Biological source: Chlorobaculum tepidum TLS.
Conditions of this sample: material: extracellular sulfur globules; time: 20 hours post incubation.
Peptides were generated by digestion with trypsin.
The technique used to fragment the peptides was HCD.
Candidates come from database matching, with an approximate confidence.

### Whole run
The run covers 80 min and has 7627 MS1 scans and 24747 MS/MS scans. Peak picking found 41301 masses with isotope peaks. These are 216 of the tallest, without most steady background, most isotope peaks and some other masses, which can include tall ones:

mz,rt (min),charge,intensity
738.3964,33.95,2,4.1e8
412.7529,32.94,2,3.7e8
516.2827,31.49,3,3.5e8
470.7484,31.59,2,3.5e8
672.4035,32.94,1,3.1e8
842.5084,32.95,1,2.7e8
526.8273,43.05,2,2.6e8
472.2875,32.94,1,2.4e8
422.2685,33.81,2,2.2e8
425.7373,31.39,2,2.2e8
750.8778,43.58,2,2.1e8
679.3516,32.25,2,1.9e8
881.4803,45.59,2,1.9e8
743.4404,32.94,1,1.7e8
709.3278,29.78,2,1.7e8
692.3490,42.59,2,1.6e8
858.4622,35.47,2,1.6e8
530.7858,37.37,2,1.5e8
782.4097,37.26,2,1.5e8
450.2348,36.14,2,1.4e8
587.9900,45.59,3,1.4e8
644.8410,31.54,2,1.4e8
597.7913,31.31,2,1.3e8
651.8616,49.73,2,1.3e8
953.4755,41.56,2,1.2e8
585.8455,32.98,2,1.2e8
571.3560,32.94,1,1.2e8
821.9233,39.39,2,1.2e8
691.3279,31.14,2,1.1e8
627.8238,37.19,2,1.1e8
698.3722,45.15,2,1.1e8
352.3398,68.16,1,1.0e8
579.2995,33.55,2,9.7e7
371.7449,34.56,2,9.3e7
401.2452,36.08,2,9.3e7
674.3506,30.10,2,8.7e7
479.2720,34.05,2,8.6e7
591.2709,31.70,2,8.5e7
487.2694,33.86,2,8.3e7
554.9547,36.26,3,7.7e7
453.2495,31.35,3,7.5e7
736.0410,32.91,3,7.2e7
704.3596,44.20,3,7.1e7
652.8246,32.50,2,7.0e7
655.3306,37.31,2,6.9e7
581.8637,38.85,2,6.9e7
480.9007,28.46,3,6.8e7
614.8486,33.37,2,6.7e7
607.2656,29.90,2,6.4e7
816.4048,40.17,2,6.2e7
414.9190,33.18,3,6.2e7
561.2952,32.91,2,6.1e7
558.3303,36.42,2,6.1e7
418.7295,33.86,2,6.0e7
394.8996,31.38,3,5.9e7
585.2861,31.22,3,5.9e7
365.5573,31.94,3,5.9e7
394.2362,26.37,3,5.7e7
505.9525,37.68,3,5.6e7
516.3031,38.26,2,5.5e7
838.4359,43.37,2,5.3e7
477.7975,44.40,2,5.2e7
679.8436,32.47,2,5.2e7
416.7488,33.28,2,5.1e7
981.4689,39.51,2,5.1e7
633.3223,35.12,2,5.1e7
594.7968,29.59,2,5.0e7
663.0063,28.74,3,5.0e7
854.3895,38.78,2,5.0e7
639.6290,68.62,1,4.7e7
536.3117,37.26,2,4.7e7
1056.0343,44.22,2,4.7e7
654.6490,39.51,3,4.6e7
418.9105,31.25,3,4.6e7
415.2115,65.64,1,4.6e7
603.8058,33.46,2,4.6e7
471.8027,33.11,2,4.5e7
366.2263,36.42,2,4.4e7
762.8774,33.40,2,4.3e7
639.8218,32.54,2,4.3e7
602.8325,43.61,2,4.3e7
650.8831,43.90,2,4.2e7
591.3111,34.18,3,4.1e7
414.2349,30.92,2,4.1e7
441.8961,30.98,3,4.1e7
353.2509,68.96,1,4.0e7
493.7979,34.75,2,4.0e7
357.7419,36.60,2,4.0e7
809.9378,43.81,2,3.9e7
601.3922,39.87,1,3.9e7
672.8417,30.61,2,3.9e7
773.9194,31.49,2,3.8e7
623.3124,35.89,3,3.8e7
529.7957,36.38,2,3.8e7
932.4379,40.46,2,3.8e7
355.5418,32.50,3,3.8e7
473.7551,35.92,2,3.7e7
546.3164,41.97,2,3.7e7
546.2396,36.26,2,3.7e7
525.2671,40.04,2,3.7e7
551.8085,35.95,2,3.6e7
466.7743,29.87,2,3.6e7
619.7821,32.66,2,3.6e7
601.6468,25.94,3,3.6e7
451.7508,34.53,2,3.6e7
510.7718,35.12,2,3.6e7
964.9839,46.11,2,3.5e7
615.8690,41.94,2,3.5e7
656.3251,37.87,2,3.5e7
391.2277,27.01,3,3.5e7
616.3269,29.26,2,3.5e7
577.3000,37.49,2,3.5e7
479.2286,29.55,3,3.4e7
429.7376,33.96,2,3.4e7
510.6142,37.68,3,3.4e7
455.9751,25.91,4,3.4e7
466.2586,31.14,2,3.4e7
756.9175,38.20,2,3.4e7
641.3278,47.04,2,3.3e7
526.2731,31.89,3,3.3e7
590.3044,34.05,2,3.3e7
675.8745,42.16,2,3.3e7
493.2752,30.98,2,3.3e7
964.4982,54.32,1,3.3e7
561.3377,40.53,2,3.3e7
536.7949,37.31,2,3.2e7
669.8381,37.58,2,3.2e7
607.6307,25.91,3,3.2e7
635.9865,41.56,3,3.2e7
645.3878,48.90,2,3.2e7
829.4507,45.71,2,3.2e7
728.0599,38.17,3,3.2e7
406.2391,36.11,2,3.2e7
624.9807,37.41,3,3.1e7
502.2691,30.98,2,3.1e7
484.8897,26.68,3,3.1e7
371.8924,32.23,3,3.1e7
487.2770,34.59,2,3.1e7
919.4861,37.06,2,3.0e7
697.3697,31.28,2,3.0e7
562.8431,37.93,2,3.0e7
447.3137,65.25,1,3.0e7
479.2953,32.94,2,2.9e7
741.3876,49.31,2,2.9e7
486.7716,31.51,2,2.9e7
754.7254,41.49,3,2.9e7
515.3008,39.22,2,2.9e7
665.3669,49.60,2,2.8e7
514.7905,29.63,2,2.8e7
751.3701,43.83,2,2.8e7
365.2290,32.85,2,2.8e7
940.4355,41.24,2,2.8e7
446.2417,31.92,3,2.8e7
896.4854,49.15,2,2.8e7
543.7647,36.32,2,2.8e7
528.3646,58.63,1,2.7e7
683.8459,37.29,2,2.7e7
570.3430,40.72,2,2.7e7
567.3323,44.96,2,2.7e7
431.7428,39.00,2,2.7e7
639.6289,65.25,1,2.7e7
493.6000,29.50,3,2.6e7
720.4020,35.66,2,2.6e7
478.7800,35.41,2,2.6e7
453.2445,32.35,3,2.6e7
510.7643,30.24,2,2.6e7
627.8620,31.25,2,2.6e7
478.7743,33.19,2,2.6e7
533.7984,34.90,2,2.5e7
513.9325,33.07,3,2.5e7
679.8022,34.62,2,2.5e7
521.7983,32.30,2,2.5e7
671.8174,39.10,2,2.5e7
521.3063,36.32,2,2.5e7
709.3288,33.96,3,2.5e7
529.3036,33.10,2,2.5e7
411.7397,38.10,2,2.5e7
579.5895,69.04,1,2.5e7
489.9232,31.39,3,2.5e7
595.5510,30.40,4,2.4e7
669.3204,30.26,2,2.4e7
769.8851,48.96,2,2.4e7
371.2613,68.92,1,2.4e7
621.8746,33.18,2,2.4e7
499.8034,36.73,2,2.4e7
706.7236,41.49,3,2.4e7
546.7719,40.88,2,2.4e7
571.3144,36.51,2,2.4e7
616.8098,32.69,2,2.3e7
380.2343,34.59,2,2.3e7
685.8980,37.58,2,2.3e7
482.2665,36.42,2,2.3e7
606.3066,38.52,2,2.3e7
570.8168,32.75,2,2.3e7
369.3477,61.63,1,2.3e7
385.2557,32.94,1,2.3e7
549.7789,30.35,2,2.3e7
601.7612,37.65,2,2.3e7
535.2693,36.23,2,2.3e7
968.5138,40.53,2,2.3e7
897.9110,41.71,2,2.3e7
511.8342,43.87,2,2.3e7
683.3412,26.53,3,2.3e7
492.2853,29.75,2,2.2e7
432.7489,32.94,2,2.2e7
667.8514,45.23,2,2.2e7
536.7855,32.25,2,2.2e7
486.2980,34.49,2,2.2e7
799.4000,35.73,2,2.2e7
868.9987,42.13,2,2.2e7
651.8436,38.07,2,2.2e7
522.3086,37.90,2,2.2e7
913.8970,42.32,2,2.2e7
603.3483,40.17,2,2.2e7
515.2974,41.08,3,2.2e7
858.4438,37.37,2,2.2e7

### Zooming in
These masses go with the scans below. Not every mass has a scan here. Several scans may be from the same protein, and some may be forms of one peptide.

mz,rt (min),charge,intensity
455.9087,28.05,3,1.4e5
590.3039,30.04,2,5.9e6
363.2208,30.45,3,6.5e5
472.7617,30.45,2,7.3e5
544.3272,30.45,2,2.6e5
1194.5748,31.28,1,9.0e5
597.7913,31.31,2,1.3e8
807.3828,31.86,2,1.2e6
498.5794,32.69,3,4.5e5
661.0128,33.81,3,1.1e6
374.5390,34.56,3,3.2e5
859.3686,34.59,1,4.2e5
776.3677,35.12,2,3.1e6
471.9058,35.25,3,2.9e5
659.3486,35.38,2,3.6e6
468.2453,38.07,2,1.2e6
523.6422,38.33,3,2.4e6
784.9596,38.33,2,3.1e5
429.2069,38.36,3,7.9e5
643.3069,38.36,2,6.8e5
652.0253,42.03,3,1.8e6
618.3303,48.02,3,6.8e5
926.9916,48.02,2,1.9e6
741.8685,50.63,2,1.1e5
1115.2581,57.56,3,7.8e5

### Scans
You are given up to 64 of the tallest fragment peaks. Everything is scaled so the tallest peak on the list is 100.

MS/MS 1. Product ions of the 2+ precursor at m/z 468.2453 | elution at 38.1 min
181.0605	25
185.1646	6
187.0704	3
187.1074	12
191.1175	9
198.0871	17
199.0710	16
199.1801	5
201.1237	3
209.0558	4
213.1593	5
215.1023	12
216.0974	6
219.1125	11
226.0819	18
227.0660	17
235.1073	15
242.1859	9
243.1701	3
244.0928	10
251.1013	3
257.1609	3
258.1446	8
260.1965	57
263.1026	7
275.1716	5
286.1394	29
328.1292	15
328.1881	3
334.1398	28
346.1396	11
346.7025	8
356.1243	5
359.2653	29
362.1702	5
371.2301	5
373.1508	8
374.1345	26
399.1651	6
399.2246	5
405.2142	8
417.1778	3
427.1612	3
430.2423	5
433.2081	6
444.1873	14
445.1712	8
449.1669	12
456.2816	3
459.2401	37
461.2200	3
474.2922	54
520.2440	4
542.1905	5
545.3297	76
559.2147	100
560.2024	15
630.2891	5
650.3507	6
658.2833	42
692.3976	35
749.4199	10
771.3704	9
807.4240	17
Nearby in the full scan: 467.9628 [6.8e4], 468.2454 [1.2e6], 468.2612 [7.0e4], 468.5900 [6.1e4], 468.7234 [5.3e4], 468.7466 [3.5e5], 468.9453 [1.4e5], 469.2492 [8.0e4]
Candidate: QDFADVLK, very strong, 99%
Fragment annotation:
mz,ion
260.20,y(2)
359.27,y(3)
474.29,y(4)
545.33,y(5)
692.40,y(6)
346.70,y(6) 2+
807.42,y(7)
244.09,b(2)
242.19,y(2)-H2O
243.17,y(2)-NH3
456.28,y(4)-H2O
226.08,b(2)-H2O
227.07,b(2)-NH3
373.15,b(3)-H2O
374.13,b(3)-NH3
444.19,b(4)-H2O
445.17,b(4)-NH3
559.21,b(5)-H2O
560.20,b(5)-NH3
658.28,b(6)-H2O
771.37,b(7)-H2O
216.10,a(2)
459.24,precursor-H2O 2+
185.16,int. VL-CO
187.07,int. AD
187.11,int. DV-CO
191.12,int. FA-CO
213.16,int. VL
215.10,int. DV
219.11,int. FA
235.11,int. DF-CO
263.10,int. DF
286.14,int. ADV
328.19,int. DVL
334.14,int. DFA
399.22,int. ADVL
433.21,int. FADV
449.17,int. DFAD

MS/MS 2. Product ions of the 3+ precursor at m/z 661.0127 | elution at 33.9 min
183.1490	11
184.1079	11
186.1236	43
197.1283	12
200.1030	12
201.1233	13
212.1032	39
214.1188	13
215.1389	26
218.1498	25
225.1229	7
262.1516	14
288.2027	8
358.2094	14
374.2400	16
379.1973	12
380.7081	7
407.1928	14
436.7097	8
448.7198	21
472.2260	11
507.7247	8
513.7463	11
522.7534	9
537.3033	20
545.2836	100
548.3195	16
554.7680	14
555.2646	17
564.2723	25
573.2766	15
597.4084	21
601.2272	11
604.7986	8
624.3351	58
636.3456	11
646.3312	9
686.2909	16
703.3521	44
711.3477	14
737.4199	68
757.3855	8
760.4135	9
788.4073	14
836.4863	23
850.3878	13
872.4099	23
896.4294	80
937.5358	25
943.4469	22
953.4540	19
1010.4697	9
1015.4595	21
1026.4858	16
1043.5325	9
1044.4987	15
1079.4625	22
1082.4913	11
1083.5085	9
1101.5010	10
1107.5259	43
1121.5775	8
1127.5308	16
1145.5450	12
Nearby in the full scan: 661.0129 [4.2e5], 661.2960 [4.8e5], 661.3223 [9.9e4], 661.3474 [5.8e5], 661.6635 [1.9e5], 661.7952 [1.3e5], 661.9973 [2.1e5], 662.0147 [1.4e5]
Candidate: IKDREDDATTVISYGVAK, very strong, 99%
Fragment annotation:
mz,ion
218.15,y(2)
374.24,y(4)
537.30,y(5)
624.34,y(6)
737.42,y(7)
836.49,y(8)
937.54,y(9)
757.39,b(6)
379.20,b(6) 2+
872.41,b(7)
436.71,b(7) 2+
943.45,b(8)
472.23,b(8) 2+
1044.50,b(9)
522.75,b(9) 2+
1145.55,b(10)
573.28,b(10) 2+
201.12,y(2)-NH3
1026.49,b(9)-H2O
513.75,b(9)-H2O 2+
1127.53,b(10)-H2O
564.27,b(10)-H2O 2+
407.19,int. SYGV
Likely interfering peptide: ELDNM(ox)GTPWSR/2 at m/z 661.30, with y(2) 262.15, y(4) 545.28, y(5) 646.33, y(6) 703.35, y(7) 850.39, y(9) 1079.46

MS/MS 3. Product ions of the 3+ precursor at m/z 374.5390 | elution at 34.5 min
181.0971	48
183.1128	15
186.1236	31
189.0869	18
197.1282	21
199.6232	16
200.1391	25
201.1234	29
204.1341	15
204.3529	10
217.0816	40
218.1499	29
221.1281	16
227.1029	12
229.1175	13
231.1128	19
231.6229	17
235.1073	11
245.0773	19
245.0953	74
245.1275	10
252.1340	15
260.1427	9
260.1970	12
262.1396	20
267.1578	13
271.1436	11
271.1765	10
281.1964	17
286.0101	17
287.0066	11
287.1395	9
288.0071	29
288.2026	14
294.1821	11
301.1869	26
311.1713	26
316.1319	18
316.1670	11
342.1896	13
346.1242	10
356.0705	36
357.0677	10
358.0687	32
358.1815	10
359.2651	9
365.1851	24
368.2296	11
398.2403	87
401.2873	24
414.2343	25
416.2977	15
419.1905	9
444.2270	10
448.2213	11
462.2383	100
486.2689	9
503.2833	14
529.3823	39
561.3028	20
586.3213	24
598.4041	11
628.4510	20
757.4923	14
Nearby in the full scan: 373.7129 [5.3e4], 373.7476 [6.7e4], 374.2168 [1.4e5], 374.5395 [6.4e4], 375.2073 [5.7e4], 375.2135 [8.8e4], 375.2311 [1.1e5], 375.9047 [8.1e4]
Candidate: GKLDFVPM(ox)AK, very strong, 99%
Fragment annotation:
mz,ion
218.15,y(2)
365.19,y(3)
462.24,y(4)
231.62,y(4) 2+
186.12,b(2)
414.23,b(4)
561.30,b(5)
200.14,y(2)-H2O
201.12,y(2)-NH3
301.19,y(3)-CH4SO
398.24,y(4)-CH4SO
444.23,y(4)-H2O
199.62,y(4)-CH4SO 2+
281.20,b(3)-H2O
316.13,int. PM(ox)A

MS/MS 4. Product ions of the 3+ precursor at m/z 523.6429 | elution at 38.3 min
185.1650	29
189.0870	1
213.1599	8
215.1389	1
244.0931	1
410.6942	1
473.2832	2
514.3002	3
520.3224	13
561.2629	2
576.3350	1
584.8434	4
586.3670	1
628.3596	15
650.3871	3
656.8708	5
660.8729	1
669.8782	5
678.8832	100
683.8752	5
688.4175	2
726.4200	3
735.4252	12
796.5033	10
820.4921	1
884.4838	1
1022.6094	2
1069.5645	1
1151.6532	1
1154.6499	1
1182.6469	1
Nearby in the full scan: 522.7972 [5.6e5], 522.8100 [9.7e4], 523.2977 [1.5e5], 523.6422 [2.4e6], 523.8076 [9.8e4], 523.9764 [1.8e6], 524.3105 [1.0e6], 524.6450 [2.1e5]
Candidate: VITSESRPLLQGLR, very strong, 99%
Fragment annotation:
mz,ion
473.28,y(4)
586.37,y(5)
796.50,y(7)
520.32,y(9) 2+
584.84,y(10) 2+
628.36,y(11) 2+
678.88,y(12) 2+
735.43,y(13) 2+
213.16,b(2)
1022.61,y(9)-NH3
1151.65,y(10)-NH3
576.34,y(10)-NH3 2+
669.88,y(12)-H2O 2+
726.42,y(13)-H2O 2+
185.17,a(2)
189.09,int. TS
215.14,int. IT

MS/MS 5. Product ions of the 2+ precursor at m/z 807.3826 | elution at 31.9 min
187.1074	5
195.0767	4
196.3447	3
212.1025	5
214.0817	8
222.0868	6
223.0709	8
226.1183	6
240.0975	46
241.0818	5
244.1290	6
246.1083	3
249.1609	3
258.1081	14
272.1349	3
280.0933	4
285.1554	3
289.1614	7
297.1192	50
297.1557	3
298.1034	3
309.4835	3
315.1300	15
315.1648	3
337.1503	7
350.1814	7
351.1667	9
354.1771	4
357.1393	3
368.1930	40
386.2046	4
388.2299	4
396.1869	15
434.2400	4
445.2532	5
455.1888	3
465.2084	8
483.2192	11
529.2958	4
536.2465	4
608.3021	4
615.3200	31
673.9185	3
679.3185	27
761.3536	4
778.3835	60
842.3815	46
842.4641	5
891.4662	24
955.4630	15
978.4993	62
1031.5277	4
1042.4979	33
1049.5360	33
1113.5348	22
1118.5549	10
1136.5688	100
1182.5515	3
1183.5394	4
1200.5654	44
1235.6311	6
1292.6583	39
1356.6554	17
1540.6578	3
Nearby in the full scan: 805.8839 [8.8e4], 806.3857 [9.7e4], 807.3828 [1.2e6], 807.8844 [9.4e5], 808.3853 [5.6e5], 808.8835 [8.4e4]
Candidate: EQGVSASIYGSM(ox)VNR, very strong, 99%
Fragment annotation:
mz,ion
289.16,y(2)
388.23,y(3)
679.32,y(6)
842.38,y(7)
955.46,y(8)
1042.50,y(9)
1113.53,y(10)
1200.57,y(11)
1356.66,y(13)
258.11,b(2)
315.13,b(3)
272.13,y(2)-NH3
615.32,y(6)-CH4SO
778.38,y(7)-CH4SO
891.47,y(8)-CH4SO
978.50,y(9)-CH4SO
1049.54,y(10)-CH4SO
1136.57,y(11)-CH4SO
1182.55,y(11)-H2O
1183.54,y(11)-NH3
1235.63,y(12)-CH4SO
1292.66,y(13)-CH4SO
240.10,b(2)-H2O
241.08,b(2)-NH3
297.12,b(3)-H2O
298.10,b(3)-NH3
396.19,b(4)-H2O
483.22,b(5)-H2O
187.11,int. VS
226.12,int. GVS-H2O
244.13,int. GVS
246.11,int. SAS
285.16,int. QGV
315.16,int. GVSA

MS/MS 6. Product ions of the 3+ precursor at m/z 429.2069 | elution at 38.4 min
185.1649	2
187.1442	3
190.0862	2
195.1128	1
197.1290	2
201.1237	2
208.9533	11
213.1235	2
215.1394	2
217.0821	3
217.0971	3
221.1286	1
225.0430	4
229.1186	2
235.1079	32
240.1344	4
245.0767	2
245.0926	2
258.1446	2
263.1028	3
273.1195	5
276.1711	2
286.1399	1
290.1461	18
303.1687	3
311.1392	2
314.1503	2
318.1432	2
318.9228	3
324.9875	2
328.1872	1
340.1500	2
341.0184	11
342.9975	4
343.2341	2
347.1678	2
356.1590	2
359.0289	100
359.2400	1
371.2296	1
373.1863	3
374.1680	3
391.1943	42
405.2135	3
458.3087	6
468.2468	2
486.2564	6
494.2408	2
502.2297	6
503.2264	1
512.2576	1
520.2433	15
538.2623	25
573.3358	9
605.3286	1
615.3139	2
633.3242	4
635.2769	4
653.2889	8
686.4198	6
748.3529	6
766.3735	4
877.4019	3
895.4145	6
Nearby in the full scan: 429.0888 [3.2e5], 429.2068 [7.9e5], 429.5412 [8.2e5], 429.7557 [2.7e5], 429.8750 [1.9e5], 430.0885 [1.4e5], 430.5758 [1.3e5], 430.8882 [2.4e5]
Candidate: DFKELDFTDR, very strong, 99%
Fragment annotation:
mz,ion
290.15,y(2)
538.26,y(4)
653.29,y(5)
766.37,y(6)
512.26,y(8) 2+
263.10,b(2)
391.19,b(3)
520.24,b(4)
633.32,b(5)
748.35,b(6)
895.41,b(7)
273.12,y(2)-NH3
635.28,y(5)-H2O
318.14,y(5)-H2O 2+
245.09,b(2)-H2O
373.19,b(3)-H2O
374.17,b(3)-NH3
502.23,b(4)-H2O
615.31,b(5)-H2O
877.40,b(7)-H2O
235.11,a(2)
605.33,a(5)
201.12,int. LD-CO
217.08,int. TD
229.12,int. LD
240.13,int. KE-H2O
258.14,int. KE
276.17,int. FK
371.23,int. KEL
405.21,int. FKE
486.26,int. KELD

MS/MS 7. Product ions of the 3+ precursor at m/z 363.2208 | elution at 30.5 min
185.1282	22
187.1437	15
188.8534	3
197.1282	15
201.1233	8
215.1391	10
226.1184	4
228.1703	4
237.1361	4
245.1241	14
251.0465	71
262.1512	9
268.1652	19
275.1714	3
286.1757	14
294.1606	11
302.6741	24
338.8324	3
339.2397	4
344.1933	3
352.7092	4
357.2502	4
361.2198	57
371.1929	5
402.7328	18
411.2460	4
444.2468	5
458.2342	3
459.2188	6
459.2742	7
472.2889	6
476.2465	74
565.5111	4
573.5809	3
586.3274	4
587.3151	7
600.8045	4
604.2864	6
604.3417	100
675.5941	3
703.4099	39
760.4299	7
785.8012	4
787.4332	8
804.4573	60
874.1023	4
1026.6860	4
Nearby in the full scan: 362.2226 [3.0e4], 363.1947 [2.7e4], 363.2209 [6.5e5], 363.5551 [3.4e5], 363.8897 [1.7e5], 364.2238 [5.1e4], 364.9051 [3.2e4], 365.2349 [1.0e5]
Candidate: VAITVKDVSR, very strong, 99%
Fragment annotation:
mz,ion
262.15,y(2)
361.22,y(3)
476.25,y(4)
604.34,y(5)
302.67,y(5) 2+
703.41,y(6)
804.46,y(7)
402.73,y(7) 2+
459.27,y(8) 2+
245.12,y(2)-NH3
344.19,y(3)-NH3
458.23,y(4)-H2O
459.22,y(4)-NH3
586.33,y(5)-H2O
587.32,y(5)-NH3
294.16,y(5)-NH3 2+
787.43,y(7)-NH3
185.13,int. AI
187.14,int. IT-CO
197.13,int. IT-H2O
201.12,int. TV
215.14,int. IT
228.17,int. VK
268.17,int. AIT-H2O
286.18,int. AIT
444.25,int. TVKD

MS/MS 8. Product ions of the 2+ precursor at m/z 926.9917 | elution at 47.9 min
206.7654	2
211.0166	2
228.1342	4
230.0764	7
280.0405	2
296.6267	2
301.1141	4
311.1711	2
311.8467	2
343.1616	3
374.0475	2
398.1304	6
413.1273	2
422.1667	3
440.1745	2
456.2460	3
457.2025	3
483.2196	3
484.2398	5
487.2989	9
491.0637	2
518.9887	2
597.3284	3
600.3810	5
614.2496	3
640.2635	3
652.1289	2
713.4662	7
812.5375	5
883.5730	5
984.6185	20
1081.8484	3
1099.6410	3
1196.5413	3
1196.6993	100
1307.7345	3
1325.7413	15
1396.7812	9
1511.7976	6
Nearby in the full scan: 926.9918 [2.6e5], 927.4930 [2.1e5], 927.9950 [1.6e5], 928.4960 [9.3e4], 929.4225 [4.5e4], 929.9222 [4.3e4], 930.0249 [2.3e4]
Candidate: GGLNDAEPDTAVLLGLAAR, very strong, 99%
Fragment annotation:
mz,ion
487.30,y(5)
600.38,y(6)
713.47,y(7)
812.54,y(8)
883.57,y(9)
984.62,y(10)
1099.64,y(11)
1196.70,y(12)
1325.74,y(13)
1396.78,y(14)
1511.80,y(15)
228.13,b(3)
457.20,b(5)
1307.73,y(13)-H2O
440.17,b(5)-NH3
640.26,b(7)-NH3
230.08,int. ND
301.11,int. NDA
343.16,int. LND
484.24,int. PDTAV
597.33,int. PDTAVL

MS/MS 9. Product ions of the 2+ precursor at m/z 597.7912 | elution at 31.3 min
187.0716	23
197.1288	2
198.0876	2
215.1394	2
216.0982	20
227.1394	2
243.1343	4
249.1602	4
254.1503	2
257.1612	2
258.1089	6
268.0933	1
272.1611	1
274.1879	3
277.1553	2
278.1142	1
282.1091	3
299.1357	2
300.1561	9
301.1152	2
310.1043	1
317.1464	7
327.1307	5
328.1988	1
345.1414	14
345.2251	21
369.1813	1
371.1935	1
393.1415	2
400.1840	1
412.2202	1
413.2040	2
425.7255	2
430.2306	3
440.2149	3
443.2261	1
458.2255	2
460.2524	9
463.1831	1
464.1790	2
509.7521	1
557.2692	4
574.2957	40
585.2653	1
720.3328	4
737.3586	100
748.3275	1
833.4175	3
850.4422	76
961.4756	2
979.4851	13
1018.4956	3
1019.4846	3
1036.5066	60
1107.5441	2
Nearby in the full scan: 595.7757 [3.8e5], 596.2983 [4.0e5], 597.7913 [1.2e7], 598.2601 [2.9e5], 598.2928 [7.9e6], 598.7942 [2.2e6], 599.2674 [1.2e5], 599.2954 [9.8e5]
Candidate: SAGELYNDAVR, very strong, 99%
Fragment annotation:
mz,ion
274.19,y(2)
345.23,y(3)
460.25,y(4)
574.30,y(5)
737.36,y(6)
369.18,y(6) 2+
850.44,y(7)
425.73,y(7) 2+
979.49,y(8)
1036.51,y(9)
1107.54,y(10)
216.10,b(3)
345.14,b(4)
458.23,b(5)
257.16,y(2)-NH3
328.20,y(3)-NH3
443.23,y(4)-NH3
557.27,y(5)-NH3
720.33,y(6)-NH3
833.42,y(7)-NH3
961.48,y(8)-H2O
1018.50,y(9)-H2O
1019.48,y(9)-NH3
509.75,y(9)-H2O 2+
198.09,b(3)-H2O
327.13,b(4)-H2O
440.21,b(5)-H2O
317.15,a(4)
430.23,a(5)
187.07,int. GE
215.14,int. EL-CO
243.13,int. EL
249.16,int. LY-CO
258.11,int. AGE
277.16,int. LY
278.11,int. YN
300.16,int. GEL
301.12,int. NDA
371.19,int. AGEL
393.14,int. YND
400.18,int. NDAV
464.18,int. YNDA

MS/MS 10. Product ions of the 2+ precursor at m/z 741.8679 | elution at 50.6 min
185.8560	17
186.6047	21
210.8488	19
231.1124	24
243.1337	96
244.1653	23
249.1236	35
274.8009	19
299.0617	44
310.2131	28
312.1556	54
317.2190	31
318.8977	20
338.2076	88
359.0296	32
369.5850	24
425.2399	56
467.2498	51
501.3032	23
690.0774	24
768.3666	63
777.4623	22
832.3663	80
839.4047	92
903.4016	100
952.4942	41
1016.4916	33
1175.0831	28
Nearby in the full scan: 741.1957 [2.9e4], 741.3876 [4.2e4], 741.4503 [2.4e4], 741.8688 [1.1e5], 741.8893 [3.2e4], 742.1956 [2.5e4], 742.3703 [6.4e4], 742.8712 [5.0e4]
Candidate: (pyro)-QLLEIAGGM(ox)GFGYK, strong, 90%
Fragment annotation:
mz,ion
832.37,y(8)
903.40,y(9)
1016.49,y(10)
338.21,b(3)
467.25,b(4)
768.37,y(8)-CH4SO
839.40,y(9)-CH4SO
952.49,y(10)-CH4SO
310.21,a(3)

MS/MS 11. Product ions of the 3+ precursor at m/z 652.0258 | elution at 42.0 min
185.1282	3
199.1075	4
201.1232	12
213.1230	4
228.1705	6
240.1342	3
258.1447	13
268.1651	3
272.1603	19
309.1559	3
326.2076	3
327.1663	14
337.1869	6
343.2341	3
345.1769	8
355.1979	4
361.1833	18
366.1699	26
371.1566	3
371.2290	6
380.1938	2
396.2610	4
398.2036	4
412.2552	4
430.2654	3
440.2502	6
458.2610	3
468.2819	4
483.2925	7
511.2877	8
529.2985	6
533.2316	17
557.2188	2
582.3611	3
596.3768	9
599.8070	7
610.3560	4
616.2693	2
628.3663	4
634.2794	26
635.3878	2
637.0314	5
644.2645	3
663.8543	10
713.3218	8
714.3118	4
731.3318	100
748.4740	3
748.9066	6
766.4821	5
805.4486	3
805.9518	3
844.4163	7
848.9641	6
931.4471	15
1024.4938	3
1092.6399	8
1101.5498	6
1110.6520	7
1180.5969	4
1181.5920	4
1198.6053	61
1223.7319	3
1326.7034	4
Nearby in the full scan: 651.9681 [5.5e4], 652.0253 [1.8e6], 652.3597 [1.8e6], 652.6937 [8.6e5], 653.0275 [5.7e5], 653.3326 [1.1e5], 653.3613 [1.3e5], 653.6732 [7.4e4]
Candidate: SGLSLAVKPGISLPTGDADR, very strong, 99%
Fragment annotation:
mz,ion
361.18,y(3)
533.23,y(5)
634.28,y(6)
731.33,y(7)
366.17,y(7) 2+
844.42,y(8)
931.45,y(9)
1101.55,y(11)
1198.61,y(12)
599.81,y(12) 2+
1326.70,y(13)
663.85,y(13) 2+
748.91,y(15) 2+
805.45,y(16) 2+
848.96,y(17) 2+
258.14,b(3)
345.18,b(4)
458.26,b(5)
529.30,b(6)
628.37,b(7)
1110.65,b(12)
1223.73,b(13)
616.27,y(6)-H2O
713.32,y(7)-H2O
714.31,y(7)-NH3
1180.60,y(12)-H2O
240.13,b(3)-H2O
327.17,b(4)-H2O
440.25,b(5)-H2O
511.29,b(6)-H2O
610.36,b(7)-H2O
1092.64,b(12)-H2O
430.27,a(5)
185.13,int. LA
199.11,int. PT
201.12,int. LS
228.17,int. VK
268.17,int. PGI
272.16,int. SLA
355.20,int. PGIS
371.16,int. PTGD
371.23,int. GLSL
396.26,int. AVKP
468.28,int. PGISL
557.22,int. PTGDAD
805.95,y(16) 2+ isotope
1181.59,y(12)-H2O isotope

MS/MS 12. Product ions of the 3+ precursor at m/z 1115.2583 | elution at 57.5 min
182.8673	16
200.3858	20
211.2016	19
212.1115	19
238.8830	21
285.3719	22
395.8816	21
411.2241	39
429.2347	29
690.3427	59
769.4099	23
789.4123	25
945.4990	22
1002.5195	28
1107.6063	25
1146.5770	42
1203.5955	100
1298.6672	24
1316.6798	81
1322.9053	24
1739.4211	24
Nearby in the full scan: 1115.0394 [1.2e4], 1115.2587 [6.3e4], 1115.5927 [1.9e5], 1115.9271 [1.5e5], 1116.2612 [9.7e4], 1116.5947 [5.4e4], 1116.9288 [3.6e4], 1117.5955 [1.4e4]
Candidate: VVETVTGTVGSLIDASGITNILGGSGGVVGETIDR, weak, 60%
Fragment annotation:
mz,ion
690.34,y(6)
789.41,y(7)
945.50,y(9)
1002.52,y(10)
1146.58,y(12)
1203.60,y(13)
1316.68,y(14)
429.23,b(4)
1298.67,y(14)-H2O
411.22,b(4)-H2O
769.41,b(8)-H2O

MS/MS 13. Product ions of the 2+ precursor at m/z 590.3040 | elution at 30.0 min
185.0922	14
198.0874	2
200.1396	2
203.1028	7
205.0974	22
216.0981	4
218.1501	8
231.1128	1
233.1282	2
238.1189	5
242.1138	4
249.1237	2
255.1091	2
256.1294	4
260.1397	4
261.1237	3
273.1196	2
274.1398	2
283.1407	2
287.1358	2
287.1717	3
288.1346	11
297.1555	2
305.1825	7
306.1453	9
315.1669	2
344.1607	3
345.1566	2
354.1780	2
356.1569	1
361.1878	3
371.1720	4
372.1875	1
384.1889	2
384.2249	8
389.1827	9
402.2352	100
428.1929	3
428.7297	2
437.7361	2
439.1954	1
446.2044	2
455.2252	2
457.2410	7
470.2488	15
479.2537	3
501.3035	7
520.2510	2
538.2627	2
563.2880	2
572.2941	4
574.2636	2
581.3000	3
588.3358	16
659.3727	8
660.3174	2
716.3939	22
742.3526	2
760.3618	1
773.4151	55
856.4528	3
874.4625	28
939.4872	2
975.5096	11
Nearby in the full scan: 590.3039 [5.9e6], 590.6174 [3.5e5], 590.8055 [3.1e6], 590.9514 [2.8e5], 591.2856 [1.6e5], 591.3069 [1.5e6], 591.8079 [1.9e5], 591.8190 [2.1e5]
Candidate: GFTTGGASVPSAK, very strong, 99%
Fragment annotation:
mz,ion
218.15,y(2)
305.18,y(3)
402.24,y(4)
501.30,y(5)
588.34,y(6)
659.37,y(7)
716.39,y(8)
773.42,y(9)
874.46,y(10)
437.74,y(10) 2+
975.51,y(11)
205.10,b(2)
306.15,b(3)
200.14,y(2)-H2O
287.17,y(3)-H2O
384.22,y(4)-H2O
856.45,y(10)-H2O
428.73,y(10)-H2O 2+
479.25,y(11)-H2O 2+
288.13,b(3)-H2O
389.18,b(4)-H2O
446.20,b(5)-H2O
574.26,b(7)-H2O
760.36,b(9)-H2O
581.30,precursor-H2O 2+
185.09,int. PS
198.09,int. TGG-H2O
203.10,int. TT
216.10,int. TGG
231.11,int. FT-H2O
238.12,int. PSA-H2O
249.12,int. FT
256.13,int. PSA
273.12,int. GGAS
287.14,int. TGGA
315.17,int. GASV

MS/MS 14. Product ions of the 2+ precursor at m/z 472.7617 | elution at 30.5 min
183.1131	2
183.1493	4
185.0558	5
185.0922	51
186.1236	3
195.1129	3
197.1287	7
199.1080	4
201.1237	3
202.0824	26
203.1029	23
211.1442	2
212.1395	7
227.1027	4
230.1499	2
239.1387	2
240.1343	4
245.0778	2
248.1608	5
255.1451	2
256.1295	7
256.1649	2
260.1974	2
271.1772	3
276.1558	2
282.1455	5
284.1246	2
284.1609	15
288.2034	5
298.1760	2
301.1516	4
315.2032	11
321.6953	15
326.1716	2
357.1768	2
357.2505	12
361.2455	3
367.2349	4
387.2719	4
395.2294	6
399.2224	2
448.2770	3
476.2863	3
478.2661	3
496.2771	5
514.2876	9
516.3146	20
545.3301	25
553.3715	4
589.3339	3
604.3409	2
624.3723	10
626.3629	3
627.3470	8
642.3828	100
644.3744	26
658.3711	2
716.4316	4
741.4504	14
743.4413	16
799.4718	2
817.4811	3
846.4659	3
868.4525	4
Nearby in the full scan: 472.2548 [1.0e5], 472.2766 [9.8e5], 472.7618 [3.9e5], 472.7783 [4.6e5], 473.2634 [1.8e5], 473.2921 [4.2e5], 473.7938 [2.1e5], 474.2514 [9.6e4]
Candidate: SNVQEVLR, very strong, 99%
Fragment annotation:
mz,ion
288.20,y(2)
387.27,y(3)
516.31,y(4)
644.37,y(5)
743.44,y(6)
202.08,b(2)
301.15,b(3)
271.18,y(2)-NH3
626.36,y(5)-H2O
627.35,y(5)-NH3
185.06,b(2)-NH3
284.12,b(3)-NH3
357.18,int. VQE
Likely interfering peptide: TTVPPSLTK/2 at m/z 472.28, with b(2) 203.10, y(2) 248.16, y(3) 361.25, b(4) 399.22, y(4) 448.28, b(5) 496.28, y(5) 545.33, y(6) 642.38, y(7) 741.45

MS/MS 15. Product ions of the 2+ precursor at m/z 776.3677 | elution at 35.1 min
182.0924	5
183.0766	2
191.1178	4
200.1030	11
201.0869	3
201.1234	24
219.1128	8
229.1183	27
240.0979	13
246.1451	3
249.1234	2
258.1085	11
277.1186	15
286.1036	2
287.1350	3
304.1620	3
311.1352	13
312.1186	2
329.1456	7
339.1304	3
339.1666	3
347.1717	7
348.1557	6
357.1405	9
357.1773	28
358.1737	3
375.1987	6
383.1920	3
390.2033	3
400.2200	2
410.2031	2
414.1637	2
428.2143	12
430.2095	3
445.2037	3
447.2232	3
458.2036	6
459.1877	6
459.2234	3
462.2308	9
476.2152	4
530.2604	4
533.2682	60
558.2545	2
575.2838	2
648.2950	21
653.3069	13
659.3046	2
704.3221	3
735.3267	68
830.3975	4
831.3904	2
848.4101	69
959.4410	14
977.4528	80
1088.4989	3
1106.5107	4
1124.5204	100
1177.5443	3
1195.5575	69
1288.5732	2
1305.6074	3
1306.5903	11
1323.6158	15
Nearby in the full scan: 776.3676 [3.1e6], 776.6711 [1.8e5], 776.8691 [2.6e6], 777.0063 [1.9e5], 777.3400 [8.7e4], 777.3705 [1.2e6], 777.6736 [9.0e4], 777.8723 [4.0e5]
Candidate: VEQAFELSDASAER, very strong, 99%
Fragment annotation:
mz,ion
304.16,y(2)
375.20,y(3)
462.23,y(4)
533.27,y(5)
648.30,y(6)
735.33,y(7)
848.41,y(8)
977.45,y(9)
1124.52,y(10)
1195.56,y(11)
1323.62,y(12)
229.12,b(2)
357.18,b(3)
428.21,b(4)
575.28,b(5)
704.32,b(6)
1177.54,b(11)
287.14,y(2)-NH3
358.17,y(3)-NH3
445.20,y(4)-NH3
830.40,y(8)-H2O
831.39,y(8)-NH3
959.44,y(9)-H2O
1106.51,y(10)-H2O
1305.61,y(12)-H2O
1306.59,y(12)-NH3
653.31,y(12)-H2O 2+
339.17,b(3)-H2O
410.20,b(4)-H2O
558.25,b(5)-NH3
201.12,a(2)
400.22,a(4)
183.08,int. AE-H2O
191.12,int. AF-CO
200.10,int. QA
201.09,int. AE
219.11,int. AF
240.10,int. EQ-H2O
249.12,int. FE-CO
258.11,int. EQ
277.12,int. FE
311.14,int. EQA-H2O
329.15,int. EQA
347.17,int. QAF
348.16,int. AFE
390.20,int. FEL
476.22,int. EQAF

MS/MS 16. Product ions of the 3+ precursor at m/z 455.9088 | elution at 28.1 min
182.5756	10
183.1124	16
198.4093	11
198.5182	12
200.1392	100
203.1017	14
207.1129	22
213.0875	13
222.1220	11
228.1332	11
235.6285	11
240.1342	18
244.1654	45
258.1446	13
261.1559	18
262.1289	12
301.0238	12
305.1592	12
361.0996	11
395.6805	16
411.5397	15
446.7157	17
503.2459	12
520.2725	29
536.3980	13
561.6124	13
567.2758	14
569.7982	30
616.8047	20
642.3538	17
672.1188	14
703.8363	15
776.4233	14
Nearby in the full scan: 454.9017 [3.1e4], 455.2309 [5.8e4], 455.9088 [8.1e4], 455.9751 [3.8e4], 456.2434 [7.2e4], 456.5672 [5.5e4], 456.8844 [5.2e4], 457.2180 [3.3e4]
Candidate: NIAGSFQKTTGNK, moderate, 70%
Fragment annotation:
mz,ion
261.16,y(2)
520.27,y(5)
776.42,y(7)
569.80,y(11) 2+
228.13,b(2)
503.25,y(5)-NH3
200.14,a(2)

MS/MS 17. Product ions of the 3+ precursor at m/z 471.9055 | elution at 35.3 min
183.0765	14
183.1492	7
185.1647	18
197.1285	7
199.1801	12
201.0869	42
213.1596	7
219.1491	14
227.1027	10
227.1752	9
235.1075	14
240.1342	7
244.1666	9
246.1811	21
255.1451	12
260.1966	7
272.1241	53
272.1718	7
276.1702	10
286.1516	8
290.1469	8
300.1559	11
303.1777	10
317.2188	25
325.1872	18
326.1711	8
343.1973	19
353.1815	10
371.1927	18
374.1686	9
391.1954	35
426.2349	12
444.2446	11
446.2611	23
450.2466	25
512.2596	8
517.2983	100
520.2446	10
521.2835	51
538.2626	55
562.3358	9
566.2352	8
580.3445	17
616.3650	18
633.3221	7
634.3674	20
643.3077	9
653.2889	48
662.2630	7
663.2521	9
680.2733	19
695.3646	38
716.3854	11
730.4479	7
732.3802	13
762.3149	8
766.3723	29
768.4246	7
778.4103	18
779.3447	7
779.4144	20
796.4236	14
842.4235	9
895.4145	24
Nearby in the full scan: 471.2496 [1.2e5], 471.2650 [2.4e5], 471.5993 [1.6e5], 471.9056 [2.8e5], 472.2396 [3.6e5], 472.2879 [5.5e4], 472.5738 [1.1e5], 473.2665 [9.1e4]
Relative to scan 6, the neutral mass is about 128.10 Da heavier. Shared peaks include that scan's y(2), y(4), y(5) and y(6). Moved by the same mass: scan 6's b(2) to 391.20 (b(3) here).
Candidate: KDFKELDFTDR, very strong, 99%
Fragment annotation:
mz,ion
290.15,y(2)
538.26,y(4)
653.29,y(5)
766.37,y(6)
895.41,y(7)
643.31,y(10) 2+
391.20,b(3)
512.26,b(8) 2+
520.24,y(4)-H2O
227.10,b(2)-NH3
374.17,b(3)-NH3

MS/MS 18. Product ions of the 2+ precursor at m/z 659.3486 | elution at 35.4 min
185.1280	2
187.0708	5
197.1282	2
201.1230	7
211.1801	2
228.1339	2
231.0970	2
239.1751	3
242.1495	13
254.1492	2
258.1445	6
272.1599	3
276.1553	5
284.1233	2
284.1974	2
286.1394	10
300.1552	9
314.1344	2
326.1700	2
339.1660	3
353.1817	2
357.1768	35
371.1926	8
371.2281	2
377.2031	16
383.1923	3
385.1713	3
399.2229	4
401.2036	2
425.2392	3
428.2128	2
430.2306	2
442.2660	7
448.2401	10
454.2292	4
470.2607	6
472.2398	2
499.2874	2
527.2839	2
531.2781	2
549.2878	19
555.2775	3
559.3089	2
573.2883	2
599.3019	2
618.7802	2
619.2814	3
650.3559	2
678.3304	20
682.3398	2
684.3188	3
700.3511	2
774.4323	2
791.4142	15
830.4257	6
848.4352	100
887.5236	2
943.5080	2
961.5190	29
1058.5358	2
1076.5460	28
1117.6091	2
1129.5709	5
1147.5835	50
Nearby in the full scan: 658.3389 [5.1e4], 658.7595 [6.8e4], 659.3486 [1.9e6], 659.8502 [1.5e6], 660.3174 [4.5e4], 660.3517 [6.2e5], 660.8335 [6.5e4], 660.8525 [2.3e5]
Candidate: AVADIGLETATEK, very strong, 99%
Fragment annotation:
mz,ion
276.16,y(2)
377.20,y(3)
448.24,y(4)
549.29,y(5)
678.33,y(6)
791.41,y(7)
848.44,y(8)
961.52,y(9)
1076.55,y(10)
1147.58,y(11)
242.15,b(3)
357.18,b(4)
470.26,b(5)
527.28,b(6)
258.14,y(2)-H2O
430.23,y(4)-H2O
531.28,y(5)-H2O
830.43,y(8)-H2O
943.51,y(9)-H2O
1058.54,y(10)-H2O
1129.57,y(11)-H2O
339.17,b(4)-H2O
442.27,a(5)
499.29,a(6)
187.07,int. AD
231.10,int. ET
284.20,int. IGL
286.14,int. VAD
300.16,int. ADI
399.22,int. VADI
401.20,int. GLET

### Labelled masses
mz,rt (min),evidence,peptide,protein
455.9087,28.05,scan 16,NIAGSFQKTTGNK (uncertain),"csmC, if the peptide is right"
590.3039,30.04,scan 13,GFTTGGASVPSAK,feoB-1
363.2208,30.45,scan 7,VAITVKDVSR,csmC
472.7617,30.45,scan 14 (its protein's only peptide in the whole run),SNVQEVLR,DNA-binding response regulator (Q8KEN1) (rests on one peptide)
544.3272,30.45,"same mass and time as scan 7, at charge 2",VAITVKDVSR,csmC
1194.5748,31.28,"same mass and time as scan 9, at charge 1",SAGELYNDAVR,csmC
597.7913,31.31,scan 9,SAGELYNDAVR,csmC
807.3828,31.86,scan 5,EQGVSASIYGSM(ox)VNR,feoB-1
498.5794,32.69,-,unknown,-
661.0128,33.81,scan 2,IKDREDDATTVISYGVAK,Transporter (Q8KFD2)
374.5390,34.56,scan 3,GKLDFVPM(ox)AK,"Sulfide-quinone reductase, putative (Q8KE17)"
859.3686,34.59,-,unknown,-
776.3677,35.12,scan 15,VEQAFELSDASAER,acn
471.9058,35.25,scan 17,KDFKELDFTDR,csmC
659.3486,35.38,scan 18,AVADIGLETATEK,Transporter (Q8KFD2)
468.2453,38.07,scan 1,QDFADVLK,mtnA
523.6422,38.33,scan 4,VITSESRPLLQGLR,mtnA
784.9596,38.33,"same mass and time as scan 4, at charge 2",VITSESRPLLQGLR,mtnA
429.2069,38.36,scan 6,DFKELDFTDR,csmC
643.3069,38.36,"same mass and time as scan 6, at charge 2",DFKELDFTDR,csmC
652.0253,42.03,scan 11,SGLSLAVKPGISLPTGDADR,Transporter (Q8KFD2)
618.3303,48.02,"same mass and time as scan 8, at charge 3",GGLNDAEPDTAVLLGLAAR,Transporter (Q8KFD2)
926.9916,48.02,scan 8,GGLNDAEPDTAVLLGLAAR,Transporter (Q8KFD2)
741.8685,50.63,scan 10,(pyro)-QLLEIAGGM(ox)GFGYK,"Sulfide-quinone reductase, putative (Q8KE17)"
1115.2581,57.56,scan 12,VVETVTGTVGSLIDASGITNILGGSGGVVGETIDR (uncertain),"csmC, if the peptide is right"

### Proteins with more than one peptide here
- Scans 1 and 4: 2 peptides of Methylthioribose-1-phosphate isomerase (mtnA, Q8KBH1). These scans cover residues 148-155 and 194-207 of its 354 residues.
- Scans 2, 8, 11 and 18: 4 peptides of Transporter (CT0395, Q8KFD2). These scans cover residues 58-75, 120-139, 204-216 and 245-263 of its 265 residues.
- Scans 3 and 10: 2 peptides of Sulfide-quinone reductase, putative (CT0876, Q8KE17). These scans cover residues 172-181 and 230-243 of its 425 residues.
- Scans 5 and 13: 2 peptides of Ferrous iron transport protein B (feoB-1, Q8KBP3). These scans cover residues 179-191 and 674-688 of its 791 residues.
- Scans 6, 7, 9 and 17: 4 peptides of Chlorosome protein C (csmC, Q46367). These scans cover residues 10-20 and 81-101 of its 139 residues. Scans 12 and 16 may belong here too.